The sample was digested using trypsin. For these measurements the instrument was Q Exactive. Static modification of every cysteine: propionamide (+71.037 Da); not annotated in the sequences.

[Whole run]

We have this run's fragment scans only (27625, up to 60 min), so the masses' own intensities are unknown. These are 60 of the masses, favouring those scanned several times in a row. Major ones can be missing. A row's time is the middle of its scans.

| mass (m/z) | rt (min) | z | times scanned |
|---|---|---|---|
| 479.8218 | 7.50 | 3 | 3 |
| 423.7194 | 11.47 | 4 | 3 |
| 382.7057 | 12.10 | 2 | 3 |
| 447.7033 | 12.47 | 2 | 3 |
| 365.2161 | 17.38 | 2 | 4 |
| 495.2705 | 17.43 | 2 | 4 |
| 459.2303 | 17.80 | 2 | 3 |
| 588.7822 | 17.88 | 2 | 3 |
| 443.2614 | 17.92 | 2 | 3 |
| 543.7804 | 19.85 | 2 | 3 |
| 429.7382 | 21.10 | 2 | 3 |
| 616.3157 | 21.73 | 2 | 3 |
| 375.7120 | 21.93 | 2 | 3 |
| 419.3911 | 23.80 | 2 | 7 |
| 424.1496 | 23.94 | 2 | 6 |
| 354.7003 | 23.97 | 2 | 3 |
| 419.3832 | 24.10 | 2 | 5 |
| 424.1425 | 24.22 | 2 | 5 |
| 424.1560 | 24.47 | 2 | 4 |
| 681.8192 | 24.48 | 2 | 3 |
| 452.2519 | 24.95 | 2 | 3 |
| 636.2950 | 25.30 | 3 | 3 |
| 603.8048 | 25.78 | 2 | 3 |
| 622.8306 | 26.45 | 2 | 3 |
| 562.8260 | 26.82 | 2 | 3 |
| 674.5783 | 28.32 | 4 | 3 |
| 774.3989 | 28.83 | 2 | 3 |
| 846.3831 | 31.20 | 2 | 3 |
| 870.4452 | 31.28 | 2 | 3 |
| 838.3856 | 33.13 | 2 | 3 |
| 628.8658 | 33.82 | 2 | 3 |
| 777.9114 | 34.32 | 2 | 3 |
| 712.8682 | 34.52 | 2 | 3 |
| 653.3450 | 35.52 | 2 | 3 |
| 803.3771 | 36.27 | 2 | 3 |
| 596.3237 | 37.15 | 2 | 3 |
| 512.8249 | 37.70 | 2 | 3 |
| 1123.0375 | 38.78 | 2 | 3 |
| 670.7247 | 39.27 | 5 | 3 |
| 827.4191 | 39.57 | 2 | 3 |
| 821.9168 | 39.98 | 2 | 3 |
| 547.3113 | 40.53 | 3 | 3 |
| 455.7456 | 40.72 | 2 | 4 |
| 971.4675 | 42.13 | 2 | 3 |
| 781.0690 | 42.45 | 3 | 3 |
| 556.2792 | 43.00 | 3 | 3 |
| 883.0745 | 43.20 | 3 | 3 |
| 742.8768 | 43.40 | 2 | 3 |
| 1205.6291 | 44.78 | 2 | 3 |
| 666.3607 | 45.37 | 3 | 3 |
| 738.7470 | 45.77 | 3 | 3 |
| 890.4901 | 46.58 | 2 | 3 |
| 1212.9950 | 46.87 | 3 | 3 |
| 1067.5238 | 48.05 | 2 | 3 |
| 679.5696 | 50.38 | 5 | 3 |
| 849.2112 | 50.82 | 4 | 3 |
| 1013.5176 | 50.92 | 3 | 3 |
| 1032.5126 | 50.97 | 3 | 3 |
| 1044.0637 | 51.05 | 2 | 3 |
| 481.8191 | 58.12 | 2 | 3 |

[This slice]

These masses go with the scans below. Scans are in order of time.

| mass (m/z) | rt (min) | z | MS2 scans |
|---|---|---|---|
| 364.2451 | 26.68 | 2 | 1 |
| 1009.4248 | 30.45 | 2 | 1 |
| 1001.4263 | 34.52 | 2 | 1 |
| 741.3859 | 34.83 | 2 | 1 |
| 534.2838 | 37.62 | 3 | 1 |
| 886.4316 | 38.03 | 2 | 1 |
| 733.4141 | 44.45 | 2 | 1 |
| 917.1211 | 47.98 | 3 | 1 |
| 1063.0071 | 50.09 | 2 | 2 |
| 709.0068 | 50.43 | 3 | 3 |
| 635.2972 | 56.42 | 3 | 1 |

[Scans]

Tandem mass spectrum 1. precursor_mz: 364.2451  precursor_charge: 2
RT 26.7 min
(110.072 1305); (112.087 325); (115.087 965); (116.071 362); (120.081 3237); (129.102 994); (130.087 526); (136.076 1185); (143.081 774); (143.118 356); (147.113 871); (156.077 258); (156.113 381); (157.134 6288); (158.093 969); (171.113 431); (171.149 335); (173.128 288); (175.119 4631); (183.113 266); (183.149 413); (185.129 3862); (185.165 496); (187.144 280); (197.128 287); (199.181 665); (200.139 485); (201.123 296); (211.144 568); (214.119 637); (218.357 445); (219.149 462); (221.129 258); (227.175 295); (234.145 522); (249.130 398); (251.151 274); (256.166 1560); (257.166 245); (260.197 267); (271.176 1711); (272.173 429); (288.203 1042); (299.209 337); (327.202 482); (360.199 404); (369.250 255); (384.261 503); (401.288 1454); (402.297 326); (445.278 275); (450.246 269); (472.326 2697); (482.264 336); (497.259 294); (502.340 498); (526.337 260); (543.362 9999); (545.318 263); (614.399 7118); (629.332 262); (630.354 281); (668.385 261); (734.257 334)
Peaks accounted for: {"y1": 175.119, "y2": 288.203, "y3": 401.288, "y4": 472.326, "y5": 543.362, "y6": 614.399, "b2": 185.129, "b3": 256.166, "b4": 327.202, "y1-17": 158.093, "y2-17": 271.176, "y3-17": 384.261, "y5-17": 526.337, "a2": 157.134, "a4": 299.209, "int AA-28": 115.087, "int AA": 143.081, "int LL-28": 199.181, "int AAA": 214.119, "int LL": 227.175, "int AALL": 369.250, "imm. R-17": 112.087}
Proposed sequence: LAAALLR
Match probability: 95%

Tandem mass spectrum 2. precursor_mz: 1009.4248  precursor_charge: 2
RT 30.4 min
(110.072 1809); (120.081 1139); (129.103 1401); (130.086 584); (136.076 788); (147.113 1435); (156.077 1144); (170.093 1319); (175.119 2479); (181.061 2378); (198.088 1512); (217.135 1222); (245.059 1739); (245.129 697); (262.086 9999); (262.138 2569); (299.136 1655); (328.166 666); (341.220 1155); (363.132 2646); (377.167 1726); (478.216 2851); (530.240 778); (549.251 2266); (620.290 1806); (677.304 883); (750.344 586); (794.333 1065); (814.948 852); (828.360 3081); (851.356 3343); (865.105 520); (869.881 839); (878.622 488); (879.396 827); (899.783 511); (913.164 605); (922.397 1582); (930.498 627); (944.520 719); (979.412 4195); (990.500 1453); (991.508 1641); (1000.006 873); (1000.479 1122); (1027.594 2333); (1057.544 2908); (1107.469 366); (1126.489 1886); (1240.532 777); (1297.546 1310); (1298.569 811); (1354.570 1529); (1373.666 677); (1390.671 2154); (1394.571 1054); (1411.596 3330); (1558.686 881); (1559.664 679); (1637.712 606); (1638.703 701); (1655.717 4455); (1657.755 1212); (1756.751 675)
Peaks accounted for: {"y1": 147.113, "y2": 262.138, "y3": 377.167, "y4": 478.216, "y5": 549.251, "y6": 620.290, "y7": 794.333, "y8": 851.356, "y9": 922.397, "y10": 979.412, "y11": 1126.489, "y12": 1240.532, "y13": 1297.546, "y14": 1354.570, "y15": 1411.596, "y17": 1655.717, "y17^2": 828.360, "y18": 1756.751, "b2": 262.086, "b3": 363.132, "y1-18": 129.103, "y1-17": 130.086, "y15-17": 1394.571, "y17-18": 1637.712, "y17-17": 1638.703, "y18-18^2": 869.881, "b2-64": 198.088, "b2-17": 245.059, "b3-64": 299.136, "int PF-28": 217.135, "int PF": 245.129, "int PFGGGN": 530.240, "imm. F": 120.081}
Proposed sequence: NM[Oxidation]TPFGGGNFGAGCAATDDK
Match probability: 99%

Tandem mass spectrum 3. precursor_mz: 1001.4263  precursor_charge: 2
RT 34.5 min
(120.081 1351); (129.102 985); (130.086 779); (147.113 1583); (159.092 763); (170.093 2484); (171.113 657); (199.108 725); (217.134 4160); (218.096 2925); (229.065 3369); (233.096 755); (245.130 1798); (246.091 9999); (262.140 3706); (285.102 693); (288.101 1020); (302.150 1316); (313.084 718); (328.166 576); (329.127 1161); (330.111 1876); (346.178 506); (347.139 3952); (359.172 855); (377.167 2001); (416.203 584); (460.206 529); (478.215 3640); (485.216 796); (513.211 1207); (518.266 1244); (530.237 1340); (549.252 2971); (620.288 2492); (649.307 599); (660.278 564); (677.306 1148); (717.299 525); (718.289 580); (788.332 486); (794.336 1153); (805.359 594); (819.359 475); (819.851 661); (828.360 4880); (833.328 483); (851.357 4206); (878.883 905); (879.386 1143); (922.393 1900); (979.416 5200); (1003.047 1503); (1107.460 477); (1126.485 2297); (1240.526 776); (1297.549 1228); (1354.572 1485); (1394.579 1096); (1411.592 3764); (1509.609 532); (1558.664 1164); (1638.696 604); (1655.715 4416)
Compared with scan 2, this peptide measures about 16.00 Da lighter. Recurring here: scan 2's y10, y11, y12, y13, y14, y15, y17 and y17^2. Shifted by that mass: scan 2's b2 to 246.091, b3 to 347.139.
Peaks accounted for: {"y1": 147.113, "y2": 262.140, "y3": 377.167, "y4": 478.215, "y5": 549.252, "y6": 620.288, "y7": 794.336, "y8": 851.357, "y9": 922.393, "y10": 979.416, "y11": 1126.485, "y12": 1240.526, "y13": 1297.549, "y14": 1354.572, "y15": 1411.592, "y16": 1558.664, "y17": 1655.715, "y17^2": 828.360, "y18^2": 878.883, "b2": 246.091, "b3": 347.139, "y1-18": 129.102, "y1-17": 130.086, "y4-18": 460.206, "y17-17": 1638.696, "y17-18^2": 819.359, "y17-17^2": 819.851, "b2-17": 229.065, "b3-18": 329.127, "b3-17": 330.111, "a2": 218.096, "int TP-28": 171.113, "int TP": 199.108, "int PF-28": 217.134, "int MT": 233.096, "int PF": 245.130, "int PFG": 302.150, "int TPF-18": 328.166, "int TPF": 346.178, "int PFGG": 359.172, "int PFGGGN": 530.237, "imm. F": 120.081, "y18^2+i": 879.386}
Proposed sequence: NMTPFGGGNFGAGCAATDDK
Match probability: 99%

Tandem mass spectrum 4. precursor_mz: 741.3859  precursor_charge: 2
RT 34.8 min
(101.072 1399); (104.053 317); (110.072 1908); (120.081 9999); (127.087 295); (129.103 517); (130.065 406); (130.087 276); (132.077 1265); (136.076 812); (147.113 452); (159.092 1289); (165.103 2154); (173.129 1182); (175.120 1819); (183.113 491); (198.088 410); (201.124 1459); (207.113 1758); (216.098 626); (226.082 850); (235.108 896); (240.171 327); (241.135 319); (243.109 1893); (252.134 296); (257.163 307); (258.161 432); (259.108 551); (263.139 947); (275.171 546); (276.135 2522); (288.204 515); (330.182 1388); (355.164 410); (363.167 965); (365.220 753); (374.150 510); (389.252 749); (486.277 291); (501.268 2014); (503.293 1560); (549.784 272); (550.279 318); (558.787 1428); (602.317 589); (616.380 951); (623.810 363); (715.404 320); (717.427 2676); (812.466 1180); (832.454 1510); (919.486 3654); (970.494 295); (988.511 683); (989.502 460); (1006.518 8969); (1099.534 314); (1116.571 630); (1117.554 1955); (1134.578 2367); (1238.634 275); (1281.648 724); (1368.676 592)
Peaks accounted for: {"y1": 175.120, "y2": 288.204, "y3": 389.252, "y4": 503.293, "y5": 616.380, "y6": 717.427, "y7": 832.454, "y8": 919.486, "y9": 1006.518, "y10": 1134.578, "y11": 1281.648, "y12": 1368.676, "b2": 201.124, "y9-18": 988.511, "y10-18": 1116.571, "y10-17": 1117.554, "y10-18^2": 558.787, "b2-18": 183.113, "b3-18": 330.182, "a2": 173.129, "int QS-18": 198.088, "int SF-28": 207.113, "int QS": 216.098, "int SF": 235.108, "int FQ": 276.135, "int SFQ": 363.167, "imm. Q": 101.072, "imm. F": 120.081}
Proposed sequence: LSFQSSDTLNTLR
Match probability: 99%

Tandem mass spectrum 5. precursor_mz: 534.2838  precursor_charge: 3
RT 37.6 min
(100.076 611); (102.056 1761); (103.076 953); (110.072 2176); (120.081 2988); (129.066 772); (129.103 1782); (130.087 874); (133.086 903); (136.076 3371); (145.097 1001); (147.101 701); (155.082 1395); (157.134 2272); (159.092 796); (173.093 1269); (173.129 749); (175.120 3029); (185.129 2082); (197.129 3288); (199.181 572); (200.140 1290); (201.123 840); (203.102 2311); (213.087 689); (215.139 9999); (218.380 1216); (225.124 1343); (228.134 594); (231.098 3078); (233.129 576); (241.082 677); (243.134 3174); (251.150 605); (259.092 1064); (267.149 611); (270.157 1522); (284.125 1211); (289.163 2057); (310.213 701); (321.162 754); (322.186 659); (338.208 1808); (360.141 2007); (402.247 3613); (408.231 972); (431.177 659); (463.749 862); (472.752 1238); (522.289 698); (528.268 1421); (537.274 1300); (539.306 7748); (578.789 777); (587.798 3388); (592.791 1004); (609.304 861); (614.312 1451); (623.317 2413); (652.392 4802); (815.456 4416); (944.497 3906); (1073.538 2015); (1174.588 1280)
Peaks accounted for: {"y1": 175.120, "y2": 289.163, "y3": 402.247, "y4": 539.306, "y4^2": 270.157, "y5": 652.392, "y6": 815.456, "y6^2": 408.231, "y7": 944.497, "y7^2": 472.752, "y8": 1073.538, "y8^2": 537.274, "y9": 1174.588, "y9^2": 587.798, "y10^2": 623.317, "b2": 243.134, "y7-18^2": 463.749, "y8-18^2": 528.268, "y9-18^2": 578.789, "y10-18^2": 614.312, "b2-18": 225.124, "b3-18": 338.208, "a1": 102.056, "a2": 215.139, "int AT-28": 145.097, "int AT-18": 155.082, "int LA-28": 157.134, "int AT": 173.093, "int LA": 185.129, "int LN-28": 200.140, "int TE-28": 203.102, "int TE-18": 213.087, "int LN": 228.134, "int TE": 231.098, "int EE-18": 241.082, "int LH": 251.150, "int EE": 259.092, "int TEE": 360.141, "int ATEE": 431.177, "imm. H": 110.072, "imm. Y": 136.076}
Proposed sequence: ELLATEEYLHLNR
Match probability: 99%

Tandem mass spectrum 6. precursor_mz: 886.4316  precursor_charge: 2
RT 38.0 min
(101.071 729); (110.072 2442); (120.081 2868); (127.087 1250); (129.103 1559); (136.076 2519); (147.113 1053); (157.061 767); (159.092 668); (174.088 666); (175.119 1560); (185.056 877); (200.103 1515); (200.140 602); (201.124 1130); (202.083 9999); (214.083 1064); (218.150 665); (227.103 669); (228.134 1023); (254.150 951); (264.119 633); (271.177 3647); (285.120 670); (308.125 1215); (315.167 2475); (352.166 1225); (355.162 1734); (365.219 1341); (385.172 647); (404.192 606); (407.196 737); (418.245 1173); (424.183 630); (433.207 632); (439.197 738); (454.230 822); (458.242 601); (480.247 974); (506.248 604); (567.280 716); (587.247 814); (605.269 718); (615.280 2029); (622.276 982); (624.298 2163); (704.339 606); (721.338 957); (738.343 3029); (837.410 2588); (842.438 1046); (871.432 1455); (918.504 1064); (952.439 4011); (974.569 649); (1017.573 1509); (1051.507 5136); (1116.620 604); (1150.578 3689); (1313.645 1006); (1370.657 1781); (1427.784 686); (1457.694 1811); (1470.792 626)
Peaks accounted for: {"y1": 147.113, "y2": 218.150, "y3": 365.219, "y4": 480.247, "y5": 567.280, "y6": 624.298, "y7": 738.343, "y8": 837.410, "y9": 952.439, "y10": 1051.507, "y11": 1150.578, "y12": 1313.645, "y13": 1370.657, "y14": 1457.694, "b2": 202.083, "b3": 315.167, "y1-18": 129.103, "y2-18": 200.140, "y2-17": 201.124, "b2-17": 185.056, "b4-17": 385.172, "a2": 174.088, "int NL": 228.134, "int SGY": 308.125, "int SGYV": 407.196, "imm. F": 120.081, "imm. Y": 136.076}
Proposed sequence: SNLSGYVVDVNGSDFAK
Match probability: 99%

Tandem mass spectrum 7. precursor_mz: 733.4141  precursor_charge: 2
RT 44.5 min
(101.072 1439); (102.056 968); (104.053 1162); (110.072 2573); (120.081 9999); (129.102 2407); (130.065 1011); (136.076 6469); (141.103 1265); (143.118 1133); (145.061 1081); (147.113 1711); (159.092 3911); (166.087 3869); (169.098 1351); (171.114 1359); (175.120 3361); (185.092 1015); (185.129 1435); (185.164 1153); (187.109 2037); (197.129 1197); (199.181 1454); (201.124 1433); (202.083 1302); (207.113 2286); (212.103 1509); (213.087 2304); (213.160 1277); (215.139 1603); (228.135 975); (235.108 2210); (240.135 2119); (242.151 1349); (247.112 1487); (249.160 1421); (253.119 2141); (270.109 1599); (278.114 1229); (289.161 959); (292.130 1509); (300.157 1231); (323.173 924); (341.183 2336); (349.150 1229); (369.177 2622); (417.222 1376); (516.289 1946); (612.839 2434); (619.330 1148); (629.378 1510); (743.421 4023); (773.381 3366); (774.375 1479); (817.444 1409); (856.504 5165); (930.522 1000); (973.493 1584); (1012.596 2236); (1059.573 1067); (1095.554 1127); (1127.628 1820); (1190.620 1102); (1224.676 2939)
Peaks accounted for: {"y1": 175.120, "y3": 289.161, "y4": 417.222, "y5": 516.289, "y6": 629.378, "y7": 743.421, "y8": 856.504, "y10": 1012.596, "y11": 1127.628, "y12": 1224.676, "y12^2": 612.839, "b3": 242.151, "a2": 101.072, "int PDG": 270.109, "int PDGV": 369.177}
Proposed sequence: AGLPDGVINLVQGGR
Match probability: 50%
Competing matches: AGIPDGVLNLVQGGR, probability 50%
The I/L forms fit the peaks equally well.

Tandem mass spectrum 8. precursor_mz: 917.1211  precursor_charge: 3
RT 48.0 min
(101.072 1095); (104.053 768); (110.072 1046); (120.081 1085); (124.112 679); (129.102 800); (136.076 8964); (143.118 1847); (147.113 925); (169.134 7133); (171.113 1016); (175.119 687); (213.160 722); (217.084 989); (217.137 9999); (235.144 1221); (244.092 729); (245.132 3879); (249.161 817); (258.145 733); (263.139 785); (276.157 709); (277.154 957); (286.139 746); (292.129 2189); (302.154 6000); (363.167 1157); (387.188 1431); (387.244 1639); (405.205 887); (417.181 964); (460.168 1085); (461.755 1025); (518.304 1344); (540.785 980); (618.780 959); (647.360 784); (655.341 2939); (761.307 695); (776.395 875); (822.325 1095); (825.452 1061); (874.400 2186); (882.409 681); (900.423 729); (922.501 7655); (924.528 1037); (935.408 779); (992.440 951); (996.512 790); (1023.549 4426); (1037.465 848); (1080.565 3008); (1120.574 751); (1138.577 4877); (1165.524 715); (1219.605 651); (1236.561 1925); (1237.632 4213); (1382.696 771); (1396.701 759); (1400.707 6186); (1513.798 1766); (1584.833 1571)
Peaks accounted for: {"y1": 147.113, "y2": 276.157, "y5": 655.341, "y7": 825.452, "y8": 922.501, "y8^2": 461.755, "y9": 1023.549, "y10": 1138.577, "y12": 1400.707, "y13": 1513.798, "y14": 1584.833, "b2": 245.132, "b3": 302.154, "b9": 874.400, "b10": 1037.465, "b11": 1165.524, "b12": 1236.561, "y1-18": 129.102, "y2-18": 258.145, "y3-18": 387.188, "y10-18": 1120.574, "y12-18": 1382.696, "a2": 217.137, "int GI-28": 143.118, "int GI": 171.113, "int DT": 217.084, "int YV-28": 235.144, "int DGA": 244.092, "int IY-28": 249.161, "int YV": 263.139, "int IY": 277.154, "int GID": 286.139, "int YQ": 292.129, "int AYQ": 363.167, "int MGID": 417.181, "imm. Q": 101.072, "imm. M": 104.053, "imm. H": 110.072, "imm. Y": 136.076}
Proposed sequence: IMGIDTDGAYQAIYVDTPGLHIEEK
Match probability: 99%

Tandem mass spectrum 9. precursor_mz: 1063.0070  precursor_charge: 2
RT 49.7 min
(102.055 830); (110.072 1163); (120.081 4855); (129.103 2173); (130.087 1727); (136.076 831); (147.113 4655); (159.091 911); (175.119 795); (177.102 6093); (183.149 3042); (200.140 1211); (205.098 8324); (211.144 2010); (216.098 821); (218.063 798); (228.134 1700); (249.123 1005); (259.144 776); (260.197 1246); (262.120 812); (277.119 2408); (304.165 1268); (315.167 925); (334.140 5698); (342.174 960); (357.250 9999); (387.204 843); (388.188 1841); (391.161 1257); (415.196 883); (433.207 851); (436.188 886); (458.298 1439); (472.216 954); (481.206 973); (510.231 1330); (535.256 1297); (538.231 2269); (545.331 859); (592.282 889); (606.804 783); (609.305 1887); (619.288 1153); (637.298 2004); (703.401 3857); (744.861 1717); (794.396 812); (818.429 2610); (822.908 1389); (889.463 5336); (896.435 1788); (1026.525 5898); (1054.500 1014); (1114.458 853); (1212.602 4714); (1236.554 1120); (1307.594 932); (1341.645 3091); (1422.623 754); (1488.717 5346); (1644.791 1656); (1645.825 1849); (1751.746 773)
Peaks accounted for: {"y1": 147.113, "y2": 260.197, "y3": 357.250, "y4": 458.298, "y5": 545.331, "y7": 703.401, "y8": 818.429, "y9": 889.463, "y10": 1026.525, "y11": 1212.602, "y11^2": 606.804, "y12": 1341.645, "y13": 1488.717, "y13^2": 744.861, "y14^2": 794.396, "y15": 1644.791, "y15^2": 822.908, "y16^2": 896.435, "b2": 205.098, "b3": 334.140, "b4": 481.206, "b5": 538.231, "b6": 637.298, "b10": 1236.554, "b11": 1307.594, "b12": 1422.623, "y1-18": 129.103, "y1-17": 130.087, "b6-18": 619.288, "a2": 177.102, "a6": 609.305, "prec-17^2": 1054.500, "int PI-28": 183.149, "int PI": 211.144, "int FE-28": 249.123, "int FE": 277.119, "int FGV": 304.165, "int EFGV": 433.207, "imm. E": 102.055, "imm. H": 110.072, "imm. F": 120.081, "imm. W": 159.091}
Proposed sequence: GFEFGVFEWHADGTSTPIK
Match probability: 99%

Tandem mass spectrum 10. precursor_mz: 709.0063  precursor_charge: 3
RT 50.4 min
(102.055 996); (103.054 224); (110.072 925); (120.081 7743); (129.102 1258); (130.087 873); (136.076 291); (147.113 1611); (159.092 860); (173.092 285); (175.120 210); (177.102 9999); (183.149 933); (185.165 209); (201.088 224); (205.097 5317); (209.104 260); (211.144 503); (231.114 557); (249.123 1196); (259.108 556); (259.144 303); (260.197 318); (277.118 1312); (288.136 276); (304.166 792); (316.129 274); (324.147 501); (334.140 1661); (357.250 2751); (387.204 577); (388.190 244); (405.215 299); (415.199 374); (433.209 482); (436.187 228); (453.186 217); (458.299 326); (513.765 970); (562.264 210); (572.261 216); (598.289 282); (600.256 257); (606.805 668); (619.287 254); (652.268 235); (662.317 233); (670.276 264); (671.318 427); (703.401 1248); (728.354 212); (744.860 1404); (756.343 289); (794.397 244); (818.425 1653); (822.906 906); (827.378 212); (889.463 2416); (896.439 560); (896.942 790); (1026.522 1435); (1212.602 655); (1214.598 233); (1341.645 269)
Same neutral mass as scan 9, in a different charge state. Recurring here: that scan's y10, y11, y11^2, y12, y13^2, y14^2, y15^2 and y16^2.
Peaks accounted for: {"y1": 147.113, "y2": 260.197, "y3": 357.250, "y4": 458.299, "y7": 703.401, "y8": 818.425, "y9": 889.463, "y10": 1026.522, "y10^2": 513.765, "y11": 1212.602, "y11^2": 606.805, "y12": 1341.645, "y13^2": 744.860, "y14^2": 794.397, "y15^2": 822.906, "y16^2": 896.439, "b2": 205.097, "b3": 334.140, "y1-18": 129.102, "y1-17": 130.087, "y11-17^2": 598.289, "y12-18^2": 662.317, "b3-18": 316.129, "b6-18": 619.287, "a2": 177.102, "int PI-28": 183.149, "int HA": 209.104, "int PI": 211.144, "int FE-28": 249.123, "int FE-18": 259.108, "int FE": 277.118, "int FGV": 304.166, "int WH": 324.147, "int EFGV": 433.209, "int EWH": 453.186, "int VFEW": 562.264, "int FEWH": 600.256, "imm. E": 102.055, "imm. H": 110.072, "imm. F": 120.081, "imm. W": 159.092, "y16^2+i": 896.942}
Proposed sequence: GFEFGVFEWHADGTSTPIK
Match probability: 99%

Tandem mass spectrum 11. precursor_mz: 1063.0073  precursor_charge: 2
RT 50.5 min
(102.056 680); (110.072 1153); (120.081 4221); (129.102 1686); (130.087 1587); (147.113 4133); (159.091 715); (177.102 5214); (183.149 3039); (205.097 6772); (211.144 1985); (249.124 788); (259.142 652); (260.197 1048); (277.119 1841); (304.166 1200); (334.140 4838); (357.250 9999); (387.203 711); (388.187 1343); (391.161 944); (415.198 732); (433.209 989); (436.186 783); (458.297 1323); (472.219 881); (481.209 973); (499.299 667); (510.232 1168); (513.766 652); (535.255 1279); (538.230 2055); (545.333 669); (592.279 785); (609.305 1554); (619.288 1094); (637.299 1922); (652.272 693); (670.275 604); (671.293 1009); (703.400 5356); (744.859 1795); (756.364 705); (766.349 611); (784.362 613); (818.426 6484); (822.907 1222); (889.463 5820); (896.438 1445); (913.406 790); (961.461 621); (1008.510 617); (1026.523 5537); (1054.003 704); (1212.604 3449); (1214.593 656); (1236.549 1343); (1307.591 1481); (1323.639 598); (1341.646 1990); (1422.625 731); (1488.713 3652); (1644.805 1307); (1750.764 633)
The same precursor as scan 9. Recurring here: scan 9's y10, y11, y12, y13, y13^2, y15, y15^2 and y16^2.
Peaks accounted for: {"y1": 147.113, "y2": 260.197, "y3": 357.250, "y4": 458.297, "y5": 545.333, "y7": 703.400, "y8": 818.426, "y9": 889.463, "y10": 1026.523, "y10^2": 513.766, "y11": 1212.604, "y12": 1341.646, "y13": 1488.713, "y13^2": 744.859, "y15": 1644.805, "y15^2": 822.907, "y16^2": 896.438, "b2": 205.097, "b3": 334.140, "b4": 481.209, "b5": 538.230, "b6": 637.299, "b7": 784.362, "b8": 913.406, "b10": 1236.549, "b11": 1307.591, "b12": 1422.625, "y1-18": 129.102, "y1-17": 130.087, "y10-18": 1008.510, "y12-18": 1323.639, "b6-18": 619.288, "b16-18": 1750.764, "a2": 177.102, "a5": 510.232, "a6": 609.305, "prec-18^2": 1054.003, "int PI-28": 183.149, "int PI": 211.144, "int FE-28": 249.124, "int FE": 277.119, "int FGV": 304.166, "int EFGV": 433.209, "imm. E": 102.056, "imm. H": 110.072, "imm. F": 120.081, "imm. W": 159.091}
Proposed sequence: GFEFGVFEWHADGTSTPIK
Match probability: 99%

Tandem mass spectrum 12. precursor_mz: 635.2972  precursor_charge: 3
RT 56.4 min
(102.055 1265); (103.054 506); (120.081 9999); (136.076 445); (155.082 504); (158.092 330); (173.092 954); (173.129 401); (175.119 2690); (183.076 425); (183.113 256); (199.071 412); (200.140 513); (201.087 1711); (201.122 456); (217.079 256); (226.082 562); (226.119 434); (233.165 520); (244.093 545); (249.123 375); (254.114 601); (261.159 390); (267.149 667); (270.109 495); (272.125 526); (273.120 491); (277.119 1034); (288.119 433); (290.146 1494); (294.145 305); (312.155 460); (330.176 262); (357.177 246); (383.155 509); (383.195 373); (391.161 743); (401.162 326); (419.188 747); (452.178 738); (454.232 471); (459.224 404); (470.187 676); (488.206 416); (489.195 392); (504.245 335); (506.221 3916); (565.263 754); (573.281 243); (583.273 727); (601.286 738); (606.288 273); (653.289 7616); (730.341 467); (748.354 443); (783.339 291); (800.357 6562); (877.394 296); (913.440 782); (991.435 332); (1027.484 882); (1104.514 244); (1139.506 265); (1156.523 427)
Peaks accounted for: {"y1": 175.119, "y2": 290.146, "y3": 419.188, "y4": 506.221, "y5": 653.289, "y6": 800.357, "y7": 913.440, "y8": 1027.484, "y9": 1156.523, "b2": 201.087, "b3": 272.125, "b4": 401.162, "b6": 601.286, "b7": 748.354, "b8": 877.394, "b9": 991.435, "b10": 1104.514, "y1-17": 158.092, "y2-17": 273.120, "y4-18": 488.206, "y4-17": 489.195, "y9-17": 1139.506, "b2-18": 183.076, "b3-18": 254.114, "b4-18": 383.155, "b5-18": 470.187, "b6-18": 583.273, "b7-18": 730.341, "a1": 102.055, "a2": 173.092, "int SL-28": 173.129, "int SL-18": 183.113, "int SL": 201.122, "int EN-18": 226.082, "int LF-28": 233.165, "int EN": 244.093, "int FE-28": 249.123, "int LF": 261.159, "int AES-18": 270.109, "int FE": 277.119, "int AES": 288.119, "int ENL": 357.177, "int FEN": 391.161, "int LFEN": 504.245, "imm. F": 120.081}
Proposed sequence: EAAESLFENLFFSEDR
Match probability: 99%

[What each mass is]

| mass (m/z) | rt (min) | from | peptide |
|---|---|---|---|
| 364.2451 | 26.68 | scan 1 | LAAALLR |
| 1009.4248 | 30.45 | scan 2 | NM[Oxidation]TPFGGGNFGAGCAATDDK |
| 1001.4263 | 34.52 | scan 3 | NMTPFGGGNFGAGCAATDDK |
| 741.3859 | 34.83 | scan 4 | LSFQSSDTLNTLR |
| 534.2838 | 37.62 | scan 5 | ELLATEEYLHLNR |
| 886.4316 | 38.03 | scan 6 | SNLSGYVVDVNGSDFAK |
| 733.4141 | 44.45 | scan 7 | AGLPDGVINLVQGGR (I or L uncertain) |
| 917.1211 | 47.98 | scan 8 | IMGIDTDGAYQAIYVDTPGLHIEEK |
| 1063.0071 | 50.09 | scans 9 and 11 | GFEFGVFEWHADGTSTPIK |
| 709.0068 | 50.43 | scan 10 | GFEFGVFEWHADGTSTPIK |
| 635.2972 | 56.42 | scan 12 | EAAESLFENLFFSEDR |